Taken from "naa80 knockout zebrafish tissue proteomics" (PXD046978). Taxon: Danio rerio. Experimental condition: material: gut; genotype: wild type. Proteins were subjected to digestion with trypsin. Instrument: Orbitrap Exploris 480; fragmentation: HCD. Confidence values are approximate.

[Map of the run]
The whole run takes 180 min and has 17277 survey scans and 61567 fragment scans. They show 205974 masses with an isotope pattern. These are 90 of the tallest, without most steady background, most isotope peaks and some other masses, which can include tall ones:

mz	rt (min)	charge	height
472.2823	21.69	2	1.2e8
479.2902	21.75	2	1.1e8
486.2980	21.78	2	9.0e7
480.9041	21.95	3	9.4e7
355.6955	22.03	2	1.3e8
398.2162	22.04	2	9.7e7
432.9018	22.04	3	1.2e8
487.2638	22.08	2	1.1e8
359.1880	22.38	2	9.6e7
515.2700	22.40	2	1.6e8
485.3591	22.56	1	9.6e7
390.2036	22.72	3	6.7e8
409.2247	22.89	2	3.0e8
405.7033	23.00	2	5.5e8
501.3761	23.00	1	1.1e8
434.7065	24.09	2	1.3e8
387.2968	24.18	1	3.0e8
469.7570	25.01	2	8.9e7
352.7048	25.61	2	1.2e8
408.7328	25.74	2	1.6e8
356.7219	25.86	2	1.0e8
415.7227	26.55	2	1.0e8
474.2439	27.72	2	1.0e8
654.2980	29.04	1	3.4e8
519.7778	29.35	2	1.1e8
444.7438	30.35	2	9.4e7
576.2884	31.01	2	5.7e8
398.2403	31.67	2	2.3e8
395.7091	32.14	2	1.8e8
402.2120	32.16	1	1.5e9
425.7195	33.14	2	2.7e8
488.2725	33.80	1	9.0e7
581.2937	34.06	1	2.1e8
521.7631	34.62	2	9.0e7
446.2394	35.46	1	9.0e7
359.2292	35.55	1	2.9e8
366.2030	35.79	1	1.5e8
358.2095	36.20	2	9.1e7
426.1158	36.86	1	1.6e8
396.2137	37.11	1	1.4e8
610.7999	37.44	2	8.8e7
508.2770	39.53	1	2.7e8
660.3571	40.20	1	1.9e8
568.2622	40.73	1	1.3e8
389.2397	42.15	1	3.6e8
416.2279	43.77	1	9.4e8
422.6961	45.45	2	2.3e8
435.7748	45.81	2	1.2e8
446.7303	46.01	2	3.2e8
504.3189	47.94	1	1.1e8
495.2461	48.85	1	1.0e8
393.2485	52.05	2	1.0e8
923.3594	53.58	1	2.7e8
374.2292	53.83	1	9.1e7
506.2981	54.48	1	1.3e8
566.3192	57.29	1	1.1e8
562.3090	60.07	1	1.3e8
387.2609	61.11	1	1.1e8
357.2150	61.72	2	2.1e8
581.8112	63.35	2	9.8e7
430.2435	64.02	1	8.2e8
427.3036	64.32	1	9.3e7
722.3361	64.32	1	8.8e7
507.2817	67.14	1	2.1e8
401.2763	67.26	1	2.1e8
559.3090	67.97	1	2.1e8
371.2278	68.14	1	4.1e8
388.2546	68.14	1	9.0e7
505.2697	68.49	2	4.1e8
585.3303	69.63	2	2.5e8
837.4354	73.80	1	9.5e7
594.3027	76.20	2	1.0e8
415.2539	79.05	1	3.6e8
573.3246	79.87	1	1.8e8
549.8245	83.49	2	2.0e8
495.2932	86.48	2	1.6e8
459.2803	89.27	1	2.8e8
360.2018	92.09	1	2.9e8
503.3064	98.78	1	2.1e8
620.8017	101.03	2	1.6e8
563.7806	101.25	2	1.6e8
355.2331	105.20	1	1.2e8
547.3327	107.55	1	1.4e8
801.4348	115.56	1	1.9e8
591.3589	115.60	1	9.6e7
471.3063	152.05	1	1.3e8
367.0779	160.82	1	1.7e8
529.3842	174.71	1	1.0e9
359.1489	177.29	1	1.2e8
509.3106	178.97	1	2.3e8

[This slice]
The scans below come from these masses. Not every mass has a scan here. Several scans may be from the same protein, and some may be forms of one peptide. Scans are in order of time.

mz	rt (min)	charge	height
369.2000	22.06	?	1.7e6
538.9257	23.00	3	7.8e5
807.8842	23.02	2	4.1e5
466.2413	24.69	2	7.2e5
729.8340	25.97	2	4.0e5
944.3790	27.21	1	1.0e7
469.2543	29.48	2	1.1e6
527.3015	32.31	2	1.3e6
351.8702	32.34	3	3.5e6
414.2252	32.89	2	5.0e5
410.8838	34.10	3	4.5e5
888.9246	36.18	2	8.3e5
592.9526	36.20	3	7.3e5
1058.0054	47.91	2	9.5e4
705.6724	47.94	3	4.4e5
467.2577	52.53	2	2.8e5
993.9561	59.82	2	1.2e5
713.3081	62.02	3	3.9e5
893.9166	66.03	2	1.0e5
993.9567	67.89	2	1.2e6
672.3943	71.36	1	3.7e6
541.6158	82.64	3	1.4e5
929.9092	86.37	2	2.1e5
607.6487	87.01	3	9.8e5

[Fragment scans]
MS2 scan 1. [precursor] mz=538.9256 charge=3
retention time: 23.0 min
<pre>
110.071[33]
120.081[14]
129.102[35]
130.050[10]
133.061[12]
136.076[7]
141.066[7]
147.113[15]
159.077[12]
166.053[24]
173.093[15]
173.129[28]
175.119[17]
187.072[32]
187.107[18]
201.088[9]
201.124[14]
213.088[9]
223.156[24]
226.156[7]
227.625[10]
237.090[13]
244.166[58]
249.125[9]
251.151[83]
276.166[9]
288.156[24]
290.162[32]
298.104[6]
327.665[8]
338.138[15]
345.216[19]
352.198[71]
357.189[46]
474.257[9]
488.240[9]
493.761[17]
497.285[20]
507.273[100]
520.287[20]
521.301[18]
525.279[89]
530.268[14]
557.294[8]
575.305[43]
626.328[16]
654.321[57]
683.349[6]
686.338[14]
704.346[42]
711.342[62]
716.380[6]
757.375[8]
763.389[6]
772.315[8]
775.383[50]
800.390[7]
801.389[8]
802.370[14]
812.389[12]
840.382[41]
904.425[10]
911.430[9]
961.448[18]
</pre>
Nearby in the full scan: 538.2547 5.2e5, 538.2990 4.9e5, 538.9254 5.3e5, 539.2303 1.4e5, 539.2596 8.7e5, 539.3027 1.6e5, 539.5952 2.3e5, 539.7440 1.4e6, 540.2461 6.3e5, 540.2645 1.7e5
Assignments: 147.113 y1 +K, 244.166 y2 +P, 345.216 y3 +T, 474.257 y4 +E, 575.305 y5 +T, 288.156 y5++, 704.346 y6 +E, 775.383 y7 +A, 904.425 y8 +E, 961.448 y9 +G, 357.189 b3 +REA, 227.625 b4++ +P, 525.279 b5 +A, 654.321 b6 +E, 327.665 b6++, 711.342 b7 +G, 840.382 b8 +E, 911.430 b9 +A, 129.102 y1-H2O, 226.156 y2-H2O, 557.294 y5-H2O, 686.338 y6-H2O, 757.375 y7-H2O, 507.273 b5-H2O, 497.285 a5, 626.328 a6, 683.349 a7, 812.389 a8, 159.077 internal EG-CO, 173.093 internal EA-CO, 187.072 internal EG, 201.088 internal EA
Sequence: REAPAEGEAETETPK
ID confidence: high

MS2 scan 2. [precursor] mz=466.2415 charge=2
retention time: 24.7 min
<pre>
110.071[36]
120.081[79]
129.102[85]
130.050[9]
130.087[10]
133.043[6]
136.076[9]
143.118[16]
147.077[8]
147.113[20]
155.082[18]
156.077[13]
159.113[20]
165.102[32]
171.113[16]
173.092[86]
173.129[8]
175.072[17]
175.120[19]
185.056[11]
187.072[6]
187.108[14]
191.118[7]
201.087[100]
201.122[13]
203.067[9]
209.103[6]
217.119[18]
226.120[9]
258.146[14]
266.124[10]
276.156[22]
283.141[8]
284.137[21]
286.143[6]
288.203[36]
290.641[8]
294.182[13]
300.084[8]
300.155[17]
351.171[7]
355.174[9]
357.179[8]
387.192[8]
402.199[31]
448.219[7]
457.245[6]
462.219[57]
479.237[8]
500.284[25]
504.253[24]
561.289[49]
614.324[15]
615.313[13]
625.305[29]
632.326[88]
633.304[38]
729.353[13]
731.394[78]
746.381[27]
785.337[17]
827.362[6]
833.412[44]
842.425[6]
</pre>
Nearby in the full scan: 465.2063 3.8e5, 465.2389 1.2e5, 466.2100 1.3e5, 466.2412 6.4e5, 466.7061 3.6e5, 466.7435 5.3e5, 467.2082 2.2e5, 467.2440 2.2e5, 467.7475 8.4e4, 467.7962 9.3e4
Assignments: 147.113 y1 +K, 276.156 y2 +E, 462.219 y4 +GE, 561.289 y5 +V, 632.326 y6 +A, 731.394 y7 +V, 201.087 b2 +AE, 300.155 b3 +V, 129.102 y1-H2O, 130.087 y1-NH3, 258.146 y2-H2O, 387.192 y3-H2O, 842.425 y8-H2O, 173.092 a2, 357.179 internal AVGE
Sequence: AEVAVGEEK
ID confidence: high

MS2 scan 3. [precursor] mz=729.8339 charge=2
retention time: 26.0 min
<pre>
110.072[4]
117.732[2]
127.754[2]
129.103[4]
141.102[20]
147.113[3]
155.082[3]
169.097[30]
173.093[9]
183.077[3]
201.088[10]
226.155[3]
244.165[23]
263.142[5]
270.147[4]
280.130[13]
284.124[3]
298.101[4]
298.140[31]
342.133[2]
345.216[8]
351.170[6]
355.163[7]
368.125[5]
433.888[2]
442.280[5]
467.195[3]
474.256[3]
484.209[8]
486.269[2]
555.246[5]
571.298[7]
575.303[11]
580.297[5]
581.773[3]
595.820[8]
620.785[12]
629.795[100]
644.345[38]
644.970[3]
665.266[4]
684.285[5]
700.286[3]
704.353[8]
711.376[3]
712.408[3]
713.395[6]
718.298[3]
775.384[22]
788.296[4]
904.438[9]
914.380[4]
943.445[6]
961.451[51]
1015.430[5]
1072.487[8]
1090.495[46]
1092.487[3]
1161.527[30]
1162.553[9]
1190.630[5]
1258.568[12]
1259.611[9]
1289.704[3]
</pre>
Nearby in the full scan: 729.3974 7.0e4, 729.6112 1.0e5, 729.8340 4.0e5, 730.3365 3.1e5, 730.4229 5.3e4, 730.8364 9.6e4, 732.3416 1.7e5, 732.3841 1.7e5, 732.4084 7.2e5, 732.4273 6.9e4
Relative to scan 1, the neutral mass is about 156.10 Da lighter. Recurring here: that scan's y2, y3, y4, y5, y6, y7, y8 and y9. Moved by the same mass: scan 1's b3 to 201.088 (b2 here), b7 to 555.246 (b6 here), b8 to 684.285 (b7 here).
Assignments: 147.113 y1 +K, 244.165 y2 +P, 345.216 y3 +T, 474.256 y4 +E, 575.303 y5 +T, 704.353 y6 +E, 775.384 y7 +A, 904.438 y8 +E, 961.451 y9 +G, 1090.495 y10 +E, 1161.527 y11 +A, 1258.568 y12 +P, 629.795 y12++, 201.088 b2 +EA, 298.140 b3 +P, 555.246 b6 +AEG, 684.285 b7 +E, 129.103 y1-H2O, 226.155 y2-H2O, 943.445 y9-H2O, 1072.487 y10-H2O, 620.785 y12-H2O++, 183.077 b2-H2O, 280.130 b3-H2O, 351.170 b4-H2O, 173.093 a2, 270.147 a3, 141.102 internal AP-CO, 169.097 internal AP, 355.163 internal PAEG
Sequence: EAPAEGEAETETPK
ID confidence: high

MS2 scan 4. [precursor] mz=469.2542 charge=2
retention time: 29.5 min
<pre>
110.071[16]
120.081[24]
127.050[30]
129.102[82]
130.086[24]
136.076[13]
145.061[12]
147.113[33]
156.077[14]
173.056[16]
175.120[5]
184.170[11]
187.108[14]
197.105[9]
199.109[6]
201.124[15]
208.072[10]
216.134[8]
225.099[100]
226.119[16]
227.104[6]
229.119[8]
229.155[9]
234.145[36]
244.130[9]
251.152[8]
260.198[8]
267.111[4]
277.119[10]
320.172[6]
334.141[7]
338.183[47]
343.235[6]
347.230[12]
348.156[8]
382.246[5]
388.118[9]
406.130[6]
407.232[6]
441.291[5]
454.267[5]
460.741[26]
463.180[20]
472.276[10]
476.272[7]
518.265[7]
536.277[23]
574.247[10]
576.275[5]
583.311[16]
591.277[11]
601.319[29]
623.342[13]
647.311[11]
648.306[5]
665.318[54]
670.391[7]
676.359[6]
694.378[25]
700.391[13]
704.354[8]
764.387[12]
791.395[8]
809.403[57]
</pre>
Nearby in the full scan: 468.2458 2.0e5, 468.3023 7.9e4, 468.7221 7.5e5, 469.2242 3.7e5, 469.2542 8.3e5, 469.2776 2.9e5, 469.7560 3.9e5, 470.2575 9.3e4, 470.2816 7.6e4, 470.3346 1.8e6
Assignments: 147.113 y1 +K, 234.145 y2 +S, 347.230 y3 +I, 476.272 y4 +E, 623.342 y5 +F, 694.378 y6 +A, 809.403 y7 +D, 244.130 b2 +KD, 591.277 b5 +AFE, 791.395 b7 +IS, 129.102 y1-H2O, 130.086 y1-NH3, 226.119 b2-H2O, 227.104 b2-NH3, 574.247 b5-NH3, 216.134 a2, 460.741 parent-NH3++, 334.141 internal DAF, 348.156 internal AFE, 463.180 internal DAFE, 120.081 Imm-F
Sequence: KDAFEISK
ID confidence: high

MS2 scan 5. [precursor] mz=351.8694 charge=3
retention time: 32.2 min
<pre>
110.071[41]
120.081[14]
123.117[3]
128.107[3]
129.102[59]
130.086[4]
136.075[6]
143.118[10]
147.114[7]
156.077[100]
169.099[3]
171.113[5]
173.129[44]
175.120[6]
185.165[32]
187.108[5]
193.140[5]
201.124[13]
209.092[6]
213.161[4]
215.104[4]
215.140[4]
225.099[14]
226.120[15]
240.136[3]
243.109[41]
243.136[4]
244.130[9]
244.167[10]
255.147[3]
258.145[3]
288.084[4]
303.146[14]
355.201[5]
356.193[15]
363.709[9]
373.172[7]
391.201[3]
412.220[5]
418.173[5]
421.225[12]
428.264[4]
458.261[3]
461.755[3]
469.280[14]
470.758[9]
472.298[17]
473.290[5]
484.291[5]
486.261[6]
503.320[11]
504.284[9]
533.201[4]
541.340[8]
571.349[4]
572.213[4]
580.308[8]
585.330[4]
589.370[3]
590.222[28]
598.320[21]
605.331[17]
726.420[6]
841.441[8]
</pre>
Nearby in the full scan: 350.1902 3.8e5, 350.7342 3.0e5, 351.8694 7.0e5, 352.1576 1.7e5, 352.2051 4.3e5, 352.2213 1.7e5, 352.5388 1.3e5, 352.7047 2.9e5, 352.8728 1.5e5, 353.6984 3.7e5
Assignments: 156.077 y1 +H, 243.109 y2 +S, 356.193 y3 +I, 469.280 y4 +I, 598.320 y5 +E, 726.420 y6 +K, 363.709 y6++, 841.441 y7 +D, 421.225 y7++, 470.758 y8++ +V, 213.161 b2 +LV, 585.330 b5 +DKE, 225.099 y2-H2O, 580.308 y5-H2O, 355.201 y6-NH3++, 412.220 y7-H2O++, 461.755 y8-H2O++, 185.165 a2, 173.129 internal IS-CO, 187.108 internal VD-CO, 201.124 internal IS, 215.104 internal VD, 215.140 internal EI-CO, 240.136 internal KE-H2O, 243.136 internal EI, 244.130 internal DK, 258.145 internal KE, 373.172 internal DKE, 110.071 Imm-H
Sequence: LVDKEIISH
ID confidence: high

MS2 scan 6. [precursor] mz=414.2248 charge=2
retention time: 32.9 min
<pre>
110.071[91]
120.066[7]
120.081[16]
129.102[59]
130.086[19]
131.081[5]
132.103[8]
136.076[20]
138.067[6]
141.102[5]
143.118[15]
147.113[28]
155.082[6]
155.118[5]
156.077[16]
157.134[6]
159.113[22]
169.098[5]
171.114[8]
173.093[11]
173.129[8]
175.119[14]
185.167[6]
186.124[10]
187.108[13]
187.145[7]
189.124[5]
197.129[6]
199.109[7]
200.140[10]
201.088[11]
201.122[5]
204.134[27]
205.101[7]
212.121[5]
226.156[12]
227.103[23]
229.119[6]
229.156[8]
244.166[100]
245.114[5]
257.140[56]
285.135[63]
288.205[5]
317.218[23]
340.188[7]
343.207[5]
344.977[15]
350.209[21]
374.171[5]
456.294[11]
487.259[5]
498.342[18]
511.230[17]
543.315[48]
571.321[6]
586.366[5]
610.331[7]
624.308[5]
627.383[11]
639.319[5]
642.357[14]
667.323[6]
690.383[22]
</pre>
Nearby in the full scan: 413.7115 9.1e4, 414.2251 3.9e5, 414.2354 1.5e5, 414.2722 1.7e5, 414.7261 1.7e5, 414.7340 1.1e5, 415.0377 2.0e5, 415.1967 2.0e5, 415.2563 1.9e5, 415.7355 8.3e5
Assignments: 147.113 y1 +K, 204.134 y2 +G, 317.218 y3 +I, 543.315 y5 +PE, 690.383 y6 +F, 285.135 b2 +HF, 511.230 b4 +PE, 624.308 b5 +I, 129.102 y1-H2O, 130.086 y1-NH3, 186.124 y2-H2O, 187.108 y2-NH3, 257.140 a2, 143.118 internal IG-CO, 171.114 internal IG, 199.109 internal PE-CO, 227.103 internal PE, 340.188 internal PEI, 374.171 internal FPE, 487.259 internal FPEI, 110.071 Imm-H, 120.081 Imm-F
Sequence: HFPEIGK
ID confidence: high

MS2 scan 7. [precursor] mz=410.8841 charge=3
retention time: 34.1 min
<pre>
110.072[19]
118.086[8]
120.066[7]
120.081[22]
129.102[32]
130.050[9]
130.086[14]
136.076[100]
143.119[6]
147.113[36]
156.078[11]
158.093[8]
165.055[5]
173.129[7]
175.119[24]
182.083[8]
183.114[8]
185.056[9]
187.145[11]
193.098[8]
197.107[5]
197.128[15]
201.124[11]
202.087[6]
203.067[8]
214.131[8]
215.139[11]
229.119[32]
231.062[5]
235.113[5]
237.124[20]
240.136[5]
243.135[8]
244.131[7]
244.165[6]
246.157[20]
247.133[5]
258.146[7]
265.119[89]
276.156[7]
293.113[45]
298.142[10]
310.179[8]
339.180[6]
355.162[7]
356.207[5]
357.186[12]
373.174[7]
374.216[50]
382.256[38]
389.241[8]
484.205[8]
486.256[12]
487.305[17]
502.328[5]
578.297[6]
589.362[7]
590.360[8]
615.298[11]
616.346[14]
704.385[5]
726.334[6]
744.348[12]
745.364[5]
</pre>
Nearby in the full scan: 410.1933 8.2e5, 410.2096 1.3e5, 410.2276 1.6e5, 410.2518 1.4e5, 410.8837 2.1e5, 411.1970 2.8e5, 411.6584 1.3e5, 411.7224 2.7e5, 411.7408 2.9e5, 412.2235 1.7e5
Assignments: 175.119 y1 +R, 246.157 y2 +A, 374.216 y3 +Q, 487.305 y4 +I, 616.346 y5 +E, 244.131 b2 +KD, 373.174 b3 +E, 486.256 b4 +L, 615.298 b5 +E, 744.348 b6 +E, 158.093 y1-NH3, 356.207 y3-H2O, 357.186 y3-NH3, 355.162 b3-H2O, 726.334 b6-H2O
Sequence: KDELEEIQAR
ID confidence: high

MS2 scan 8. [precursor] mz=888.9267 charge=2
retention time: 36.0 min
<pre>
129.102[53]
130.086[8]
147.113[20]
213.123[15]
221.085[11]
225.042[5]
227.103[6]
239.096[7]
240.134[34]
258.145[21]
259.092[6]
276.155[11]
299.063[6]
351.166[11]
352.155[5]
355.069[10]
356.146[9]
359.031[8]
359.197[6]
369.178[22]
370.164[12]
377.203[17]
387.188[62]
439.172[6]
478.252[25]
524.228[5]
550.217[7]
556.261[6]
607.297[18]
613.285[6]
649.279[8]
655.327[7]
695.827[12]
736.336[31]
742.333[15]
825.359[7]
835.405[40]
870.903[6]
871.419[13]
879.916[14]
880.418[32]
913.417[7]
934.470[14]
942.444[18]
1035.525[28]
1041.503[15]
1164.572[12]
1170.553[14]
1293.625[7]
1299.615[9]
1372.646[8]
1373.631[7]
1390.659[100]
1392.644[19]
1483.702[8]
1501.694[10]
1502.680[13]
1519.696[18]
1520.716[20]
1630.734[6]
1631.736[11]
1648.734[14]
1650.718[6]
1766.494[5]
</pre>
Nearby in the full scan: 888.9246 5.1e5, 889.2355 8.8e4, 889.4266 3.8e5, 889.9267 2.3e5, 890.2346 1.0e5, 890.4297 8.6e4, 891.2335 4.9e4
Assignments: 147.113 y1 +K, 276.155 y2 +E, 377.203 y3 +T, 478.252 y4 +T, 607.297 y5 +E, 736.336 y6 +E, 835.405 y7 +V, 934.470 y8 +V, 1035.525 y9 +T, 1164.572 y10 +E, 1293.625 y11 +E, 1390.659 y12 +P, 695.827 y12++, 1519.696 y13 +E, 1648.734 y14 +E, 258.145 b2 +KE, 387.188 b3 +E, 613.285 b5 +PE, 742.333 b6 +E, 942.444 b8 +TV, 1041.503 b9 +V, 1170.553 b10 +E, 1501.694 b13 +ETT, 1630.734 b14 +E, 129.102 y1-H2O, 130.086 y1-NH3, 1372.646 y12-H2O, 1373.631 y12-NH3, 1502.680 y13-NH3, 1631.736 y14-NH3, 240.134 b2-H2O, 369.178 b3-H2O, 370.164 b3-NH3, 825.359 b7-H2O, 1483.702 b13-H2O, 359.197 a3, 879.916 parent-H2O++, 880.418 parent-NH3++, 227.103 internal EP, 259.092 internal EE, 356.146 internal EEP, 556.261 internal PEETV, 655.327 internal PEETVV
Sequence: KEEPEETVVEETTEK
ID confidence: high

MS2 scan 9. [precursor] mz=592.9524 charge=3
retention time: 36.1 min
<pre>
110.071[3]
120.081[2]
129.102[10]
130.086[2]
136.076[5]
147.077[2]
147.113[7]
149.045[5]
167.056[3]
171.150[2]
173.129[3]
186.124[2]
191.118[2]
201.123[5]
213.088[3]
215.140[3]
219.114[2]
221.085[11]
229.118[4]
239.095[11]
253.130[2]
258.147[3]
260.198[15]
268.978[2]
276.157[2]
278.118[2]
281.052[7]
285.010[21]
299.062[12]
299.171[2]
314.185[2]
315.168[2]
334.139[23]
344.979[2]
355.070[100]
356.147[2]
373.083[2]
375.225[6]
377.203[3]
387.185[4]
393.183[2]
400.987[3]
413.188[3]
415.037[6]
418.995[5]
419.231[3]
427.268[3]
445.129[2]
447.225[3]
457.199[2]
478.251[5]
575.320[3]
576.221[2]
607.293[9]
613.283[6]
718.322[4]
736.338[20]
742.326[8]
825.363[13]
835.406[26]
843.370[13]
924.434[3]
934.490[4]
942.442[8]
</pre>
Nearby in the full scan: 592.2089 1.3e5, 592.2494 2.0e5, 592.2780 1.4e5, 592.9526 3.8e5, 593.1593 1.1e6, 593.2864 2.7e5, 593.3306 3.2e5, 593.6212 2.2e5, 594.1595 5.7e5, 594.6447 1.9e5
The same neutral mass as scan 8, in a different charge state and at about the same time. Shared peaks include scan 8's b8, y1, y2, y3, y4, y5, y6 and y7.
Assignments: 147.113 y1 +K, 276.157 y2 +E, 377.203 y3 +T, 478.251 y4 +T, 607.293 y5 +E, 736.338 y6 +E, 835.406 y7 +V, 258.147 b2 +KE, 387.185 b3 +E, 613.283 b5 +PE, 742.326 b6 +E, 843.370 b7 +T, 942.442 b8 +V, 129.102 y1-H2O, 130.086 y1-NH3, 718.322 y6-H2O, 825.363 b7-H2O, 413.188 b7-H2O++, 924.434 b8-H2O, 356.147 internal EEP
Sequence: KEEPEETVVEETTEK
ID confidence: high

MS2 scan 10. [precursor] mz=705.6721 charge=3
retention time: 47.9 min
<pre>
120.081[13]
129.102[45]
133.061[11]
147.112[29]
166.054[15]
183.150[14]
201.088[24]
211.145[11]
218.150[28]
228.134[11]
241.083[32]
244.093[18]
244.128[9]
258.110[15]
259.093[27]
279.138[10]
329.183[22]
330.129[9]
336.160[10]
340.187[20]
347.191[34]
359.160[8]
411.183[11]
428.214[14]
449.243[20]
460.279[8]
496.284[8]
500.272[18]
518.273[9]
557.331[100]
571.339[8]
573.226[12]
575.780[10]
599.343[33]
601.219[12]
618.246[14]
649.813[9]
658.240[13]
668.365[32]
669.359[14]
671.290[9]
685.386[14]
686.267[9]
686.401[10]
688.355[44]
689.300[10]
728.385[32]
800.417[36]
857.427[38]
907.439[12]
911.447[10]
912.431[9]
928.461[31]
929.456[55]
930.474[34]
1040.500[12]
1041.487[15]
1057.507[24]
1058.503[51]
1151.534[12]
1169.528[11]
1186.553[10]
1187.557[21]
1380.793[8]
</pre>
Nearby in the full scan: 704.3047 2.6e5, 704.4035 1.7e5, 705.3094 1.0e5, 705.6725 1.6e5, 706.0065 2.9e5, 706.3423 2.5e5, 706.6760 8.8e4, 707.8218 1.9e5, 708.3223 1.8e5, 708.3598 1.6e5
Assignments: 147.112 y1 +K, 218.150 y2 +A, 347.191 y3 +E, 460.279 y4 +I, 557.331 y5 +P, 685.386 y6 +Q, 800.417 y7 +D, 929.456 y8 +E, 1058.503 y9 +E, 1187.557 y10 +E, 500.272 b4, 599.343 b5 +V, 728.385 b6 +E, 857.427 b7 +E, 928.461 b8 +A, 1057.507 b9 +E, 1186.553 b10 +E, 129.102 y1-H2O, 329.183 y3-H2O, 668.365 y6-NH3, 912.431 y8-NH3, 1040.500 y9-H2O, 1041.487 y9-NH3, 911.447 b8-NH3, 1169.528 b10-NH3, 183.150 internal PI-CO, 201.088 internal EA, 211.145 internal PI, 241.083 internal EE-H2O, 244.093 internal DQ, 259.093 internal EE, 330.129 internal EEA, 340.187 internal PIE
Sequence: KIEEVEEAEEEDQPIEAK
ID confidence: high

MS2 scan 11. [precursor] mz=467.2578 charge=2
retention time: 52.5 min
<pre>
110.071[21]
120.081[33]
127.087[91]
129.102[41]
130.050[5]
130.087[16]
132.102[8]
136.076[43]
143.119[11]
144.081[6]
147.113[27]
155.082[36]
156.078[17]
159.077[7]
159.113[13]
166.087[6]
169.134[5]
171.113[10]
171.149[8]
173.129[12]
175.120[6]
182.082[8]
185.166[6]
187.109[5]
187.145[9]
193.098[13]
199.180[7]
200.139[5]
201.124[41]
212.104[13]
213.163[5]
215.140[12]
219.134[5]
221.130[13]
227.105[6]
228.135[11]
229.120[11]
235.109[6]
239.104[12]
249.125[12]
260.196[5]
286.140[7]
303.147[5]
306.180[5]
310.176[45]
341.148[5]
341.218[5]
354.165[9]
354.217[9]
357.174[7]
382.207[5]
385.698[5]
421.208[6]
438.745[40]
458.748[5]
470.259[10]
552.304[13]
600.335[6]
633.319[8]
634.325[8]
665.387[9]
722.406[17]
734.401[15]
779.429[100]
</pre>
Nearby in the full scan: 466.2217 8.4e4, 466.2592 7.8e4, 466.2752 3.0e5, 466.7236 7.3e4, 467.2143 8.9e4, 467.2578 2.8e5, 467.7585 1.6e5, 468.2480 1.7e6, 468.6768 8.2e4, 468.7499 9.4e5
Assignments: 147.113 y1 +K, 310.176 y2 +Y, 552.304 y4 +LE, 665.387 y5 +L, 722.406 y6 +G, 779.429 y7 +G, 438.745 y8++ +P, 155.082 b2 +GP, 212.104 b3 +G, 382.207 b5 +GL, 129.102 y1-H2O, 130.087 y1-NH3, 421.208 y3-H2O, 127.087 a2, 143.119 internal GL-CO, 171.113 internal GL, 228.135 internal GGL, 341.218 internal GGLL, 136.076 Imm-Y
Sequence: GPGGLLEYK
ID confidence: high

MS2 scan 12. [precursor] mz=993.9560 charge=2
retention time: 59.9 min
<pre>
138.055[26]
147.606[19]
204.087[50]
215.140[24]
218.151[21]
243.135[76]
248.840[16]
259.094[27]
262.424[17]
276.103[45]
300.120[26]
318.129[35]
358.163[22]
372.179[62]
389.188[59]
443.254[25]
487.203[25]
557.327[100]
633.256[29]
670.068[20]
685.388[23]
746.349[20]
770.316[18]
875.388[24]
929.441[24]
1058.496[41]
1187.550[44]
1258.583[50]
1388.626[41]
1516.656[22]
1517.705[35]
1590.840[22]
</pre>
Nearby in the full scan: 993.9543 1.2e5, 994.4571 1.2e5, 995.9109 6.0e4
Relative to scan 10, the neutral mass is about 128.10 Da lighter. The peaks in common include that scan's y2, y5, y6, y8, y9 and y10. Shifted by that mass: that scan's b4 to 372.179 (b3 here).
Assignments: 218.151 y2 +AK, 557.327 y5 +PIE, 685.388 y6 +Q, 929.441 y8 +ED, 1058.496 y9 +E, 1187.550 y10 +E, 1258.583 y11 +A, 1516.656 y13 +EE, 243.135 b2 +IE, 372.179 b3 +E, 443.254 y4-NH3, 215.140 a2, 259.094 internal EE, 358.163 internal EEV, 487.203 internal EEVE
Sequence: IEEVEEAEEEDQPIEAK
ID confidence: high

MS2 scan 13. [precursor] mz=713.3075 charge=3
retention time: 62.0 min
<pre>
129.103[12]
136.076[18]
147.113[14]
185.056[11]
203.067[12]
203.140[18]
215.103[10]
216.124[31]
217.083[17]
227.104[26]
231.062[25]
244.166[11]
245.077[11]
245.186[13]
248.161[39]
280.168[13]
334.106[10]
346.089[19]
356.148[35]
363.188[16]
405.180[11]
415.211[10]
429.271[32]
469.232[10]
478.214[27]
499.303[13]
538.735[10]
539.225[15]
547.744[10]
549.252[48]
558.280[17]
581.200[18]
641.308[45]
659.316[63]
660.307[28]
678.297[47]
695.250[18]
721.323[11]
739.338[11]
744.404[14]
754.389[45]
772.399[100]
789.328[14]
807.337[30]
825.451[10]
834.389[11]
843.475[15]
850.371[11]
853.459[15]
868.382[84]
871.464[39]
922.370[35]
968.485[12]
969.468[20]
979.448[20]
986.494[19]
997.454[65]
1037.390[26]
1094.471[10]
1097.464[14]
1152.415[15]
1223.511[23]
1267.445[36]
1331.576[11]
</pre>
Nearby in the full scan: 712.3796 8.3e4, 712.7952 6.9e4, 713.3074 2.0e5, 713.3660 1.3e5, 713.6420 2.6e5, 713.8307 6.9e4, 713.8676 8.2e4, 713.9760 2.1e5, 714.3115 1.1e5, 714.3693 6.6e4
Assignments: 147.113 y1 +K, 248.161 y2 +T, 363.188 y3 +D, 478.214 y4 +D, 549.252 y5 +A, 678.297 y6 +E, 807.337 y7 +E, 922.370 y8 +D, 1037.390 y9 +D, 1152.415 y10 +D, 1267.445 y11 +D, 659.316 b5, 772.399 b6 +L, 871.464 b7 +V, 986.494 b8 +D, 1331.576 b11 +DDD, 129.103 y1-H2O, 789.328 y7-H2O, 415.211 b3-H2O, 641.308 b5-H2O, 754.389 b6-H2O, 853.459 b7-H2O, 968.485 b8-H2O, 969.468 b8-NH3, 744.404 a6, 843.475 a7, 203.067 internal DD-CO, 215.103 internal VD, 217.083 internal DT, 227.104 internal PE, 231.062 internal DD, 245.077 internal DE, 346.089 internal DDD
Sequence: EFRPELVDDDDEEADDTK
ID confidence: high

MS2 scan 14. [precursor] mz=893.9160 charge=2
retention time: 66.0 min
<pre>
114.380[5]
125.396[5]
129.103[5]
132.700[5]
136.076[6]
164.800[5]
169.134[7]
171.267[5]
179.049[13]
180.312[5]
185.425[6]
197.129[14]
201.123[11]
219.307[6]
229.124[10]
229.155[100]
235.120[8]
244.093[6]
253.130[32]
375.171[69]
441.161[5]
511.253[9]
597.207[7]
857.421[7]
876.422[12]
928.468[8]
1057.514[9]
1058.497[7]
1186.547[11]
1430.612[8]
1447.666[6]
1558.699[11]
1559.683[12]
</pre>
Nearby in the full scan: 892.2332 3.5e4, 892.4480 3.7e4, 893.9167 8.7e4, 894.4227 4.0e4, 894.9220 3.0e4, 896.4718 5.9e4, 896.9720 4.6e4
Relative to scan 10, the neutral mass is about 328.18 Da lighter. Shared peaks include scan 10's b7, b8, b9 and b10. Moved by the same mass: that scan's y5 to 229.155 (y2 here).
Assignments: 229.155 y2 +PI, 857.421 b7, 928.468 b8 +A, 1057.514 b9 +E, 1186.547 b10 +E, 1430.612 b12 +ED, 1558.699 b13 +Q
Sequence: KIEEVEEAEEEDQPI
ID confidence: fairly high

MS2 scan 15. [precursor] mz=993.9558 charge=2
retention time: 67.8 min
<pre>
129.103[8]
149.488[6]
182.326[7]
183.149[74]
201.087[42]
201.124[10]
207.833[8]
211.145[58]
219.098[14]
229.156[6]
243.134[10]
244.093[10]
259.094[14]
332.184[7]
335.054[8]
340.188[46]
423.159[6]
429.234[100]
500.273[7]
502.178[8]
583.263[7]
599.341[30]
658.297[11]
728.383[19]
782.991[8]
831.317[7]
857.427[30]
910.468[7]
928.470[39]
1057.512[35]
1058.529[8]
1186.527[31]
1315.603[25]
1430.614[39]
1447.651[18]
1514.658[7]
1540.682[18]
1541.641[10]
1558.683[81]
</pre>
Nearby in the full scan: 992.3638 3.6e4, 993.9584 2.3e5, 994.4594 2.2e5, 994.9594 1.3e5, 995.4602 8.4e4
Against scan 10, the neutral mass is about 128.10 Da lighter. Recurring here: scan 10's b4, b5, b6, b7, b8, b9 and b10. Moved by the same mass: that scan's y3 to 219.098 (y2 here), y4 to 332.184 (y3 here), y5 to 429.234 (y4 here).
Assignments: 219.098 y2 +EA, 332.184 y3 +I, 429.234 y4 +P, 500.273 b4, 599.341 b5 +V, 728.383 b6 +E, 857.427 b7 +E, 928.470 b8 +A, 1057.512 b9 +E, 1186.527 b10 +E, 1315.603 b11 +E, 658.297 b11++, 1430.614 b12 +D, 1558.683 b13 +Q, 201.087 y2-H2O, 910.468 b8-H2O, 1540.682 b13-H2O, 1541.641 b13-NH3, 183.149 internal PI-CO, 211.145 internal PI, 243.134 internal IE, 244.093 internal DQ, 259.094 internal EE, 340.188 internal PIE, 502.178 internal EEDQ
Sequence: KIEEVEEAEEEDQPIEA
ID confidence: high

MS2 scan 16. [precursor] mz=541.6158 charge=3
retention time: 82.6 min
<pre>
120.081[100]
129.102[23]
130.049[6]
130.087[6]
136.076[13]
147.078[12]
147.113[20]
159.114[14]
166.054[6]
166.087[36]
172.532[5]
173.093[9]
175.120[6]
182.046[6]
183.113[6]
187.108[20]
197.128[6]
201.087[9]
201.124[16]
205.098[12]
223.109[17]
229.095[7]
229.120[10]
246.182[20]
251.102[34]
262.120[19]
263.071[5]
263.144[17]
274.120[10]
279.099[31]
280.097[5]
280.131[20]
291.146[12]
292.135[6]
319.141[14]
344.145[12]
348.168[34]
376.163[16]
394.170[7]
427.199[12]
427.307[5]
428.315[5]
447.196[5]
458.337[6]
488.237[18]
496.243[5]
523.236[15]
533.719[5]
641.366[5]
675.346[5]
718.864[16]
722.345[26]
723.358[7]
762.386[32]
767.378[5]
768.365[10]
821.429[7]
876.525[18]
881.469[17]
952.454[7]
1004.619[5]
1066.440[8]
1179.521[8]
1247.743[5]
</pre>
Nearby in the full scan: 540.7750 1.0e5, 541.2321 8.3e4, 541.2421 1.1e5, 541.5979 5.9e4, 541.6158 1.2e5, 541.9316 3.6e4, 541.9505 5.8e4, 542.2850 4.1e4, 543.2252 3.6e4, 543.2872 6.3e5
Assignments: 147.113 y1 +K, 246.182 y2 +V, 458.337 y4 +LV, 876.525 y8, 1004.619 y9 +K, 675.346 y12++ +DDD, 718.864 y13++ +S, 762.386 y14++ +S, 187.108 b2 +VS, 129.102 y1-H2O, 130.087 y1-NH3, 159.114 a2, 120.081 Imm-F
Sequence: VSSDDDKGFVDLVVK
ID confidence: high

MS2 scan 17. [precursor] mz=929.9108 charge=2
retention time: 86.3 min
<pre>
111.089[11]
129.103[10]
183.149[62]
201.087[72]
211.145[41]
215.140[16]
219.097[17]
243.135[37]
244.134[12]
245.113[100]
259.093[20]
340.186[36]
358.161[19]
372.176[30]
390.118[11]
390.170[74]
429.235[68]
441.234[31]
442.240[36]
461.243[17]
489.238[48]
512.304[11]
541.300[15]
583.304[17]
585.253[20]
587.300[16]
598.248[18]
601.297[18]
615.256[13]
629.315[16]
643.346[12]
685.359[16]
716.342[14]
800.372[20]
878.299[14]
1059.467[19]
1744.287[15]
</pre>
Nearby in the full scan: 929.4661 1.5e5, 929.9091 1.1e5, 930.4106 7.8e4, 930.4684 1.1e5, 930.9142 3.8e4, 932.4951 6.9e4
Relative to scan 15, this peptide measures about 128.09 Da lighter. The peaks in common include scan 15's y2 and y4. Moved by the same mass: scan 15's b4 to 372.176 (b3 here), b8 to 800.372 (b7 here).
Assignments: 219.097 y2 +EA, 429.235 y4 +PI, 1059.467 y9, 243.135 b2 +IE, 372.176 b3 +E, 800.372 b7, 201.087 y2-H2O, 215.140 a2, 340.186 internal PIE, 358.161 internal EEV
Sequence: IEEVEEAEEEDQPIEA
ID confidence: fairly high

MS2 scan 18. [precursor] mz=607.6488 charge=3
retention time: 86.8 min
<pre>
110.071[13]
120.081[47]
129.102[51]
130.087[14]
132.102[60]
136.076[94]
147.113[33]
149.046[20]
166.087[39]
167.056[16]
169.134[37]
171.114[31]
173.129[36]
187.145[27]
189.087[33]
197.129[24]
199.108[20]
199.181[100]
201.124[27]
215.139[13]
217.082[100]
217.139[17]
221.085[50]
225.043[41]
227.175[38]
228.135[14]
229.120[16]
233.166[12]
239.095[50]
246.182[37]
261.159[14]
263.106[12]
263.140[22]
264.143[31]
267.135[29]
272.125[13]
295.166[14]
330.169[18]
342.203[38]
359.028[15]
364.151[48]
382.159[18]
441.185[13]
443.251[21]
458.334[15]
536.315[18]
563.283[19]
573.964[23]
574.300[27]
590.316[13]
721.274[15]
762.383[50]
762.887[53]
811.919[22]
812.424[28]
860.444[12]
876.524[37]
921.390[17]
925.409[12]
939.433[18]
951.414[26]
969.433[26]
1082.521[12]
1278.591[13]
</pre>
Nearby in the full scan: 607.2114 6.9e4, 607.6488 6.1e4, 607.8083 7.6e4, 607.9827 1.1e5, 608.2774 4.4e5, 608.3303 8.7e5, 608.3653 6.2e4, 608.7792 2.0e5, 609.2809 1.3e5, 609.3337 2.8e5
Against scan 16, the neutral mass is about 198.10 Da heavier. Shared peaks include that scan's y1, y2, y4, y8 and y14++.
Assignments: 147.113 y1 +K, 246.182 y2 +V, 173.129 y3++ +V, 458.334 y4 +L, 876.524 y8, 762.383 y14++, 811.919 y15++ +V, 860.444 y16++ +P, 573.964 y16+++, 199.108 b2 +TP, 129.102 y1-H2O, 130.087 y1-NH3, 171.114 a2, 120.081 Imm-F, 574.300 y16+++ isotope, 762.887 y14++ isotope, 812.424 y15++ isotope
Sequence: TPVSSDDDKGFVDLVVK
ID confidence: high

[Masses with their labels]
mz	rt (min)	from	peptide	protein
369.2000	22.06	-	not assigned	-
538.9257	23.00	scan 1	REAPAEGEAETETPK	nop58
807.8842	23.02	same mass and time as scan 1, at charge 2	REAPAEGEAETETPK	nop58
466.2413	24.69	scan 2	AEVAVGEEK	ywhabl
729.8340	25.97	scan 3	EAPAEGEAETETPK	nop58
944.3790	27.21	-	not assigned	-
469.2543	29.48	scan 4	KDAFEISK	ywhabl
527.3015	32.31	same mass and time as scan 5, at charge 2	LVDKEIISH	cyb5r1
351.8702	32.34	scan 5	LVDKEIISH	cyb5r1
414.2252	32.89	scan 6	HFPEIGK	nop58
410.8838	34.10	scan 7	KDELEEIQAR	cyb5r1
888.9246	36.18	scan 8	KEEPEETVVEETTEK	nop58
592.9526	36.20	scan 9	KEEPEETVVEETTEK	nop58
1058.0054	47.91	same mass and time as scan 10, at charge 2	KIEEVEEAEEEDQPIEAK	nop58
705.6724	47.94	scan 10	KIEEVEEAEEEDQPIEAK	nop58
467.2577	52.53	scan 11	GPGGLLEYK	cyb5r1
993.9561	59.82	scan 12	IEEVEEAEEEDQPIEAK	nop58
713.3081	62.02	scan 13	EFRPELVDDDDEEADDTK	zc3h15
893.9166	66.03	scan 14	KIEEVEEAEEEDQPI	nop58
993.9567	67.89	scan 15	KIEEVEEAEEEDQPIEA	nop58
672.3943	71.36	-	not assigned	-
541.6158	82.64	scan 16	VSSDDDKGFVDLVVK	cyb5r1
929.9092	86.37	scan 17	IEEVEEAEEEDQPIEA	nop58
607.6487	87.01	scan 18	TPVSSDDDKGFVDLVVK	cyb5r1

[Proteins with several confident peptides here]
- Scans 1, 3, 6, 8, 9, 10, 12, 14, 15 and 17: 9 peptides of Nucleolar protein 58 (nop58, Q6P6X6). These scans cover residues 191-197, 445-462, 468-482 and 527-541 of its 553 residues.
- Scans 2 and 4: 2 peptides of Tyrosine 3-monooxygenase/tryptophan 5-monooxygenase activation protein, beta polypeptide like (ywhabl, Q6PC82). These scans cover residues 130-138 and 150-157 of its 245 residues.
- Scans 5, 7, 11, 16 and 18: 5 peptides of NADH-cytochrome b5 reductase (cyb5r1, Q7ZVF8). These scans cover residues 50-58, 98-114, 147-155 and 222-231 of its 304 residues.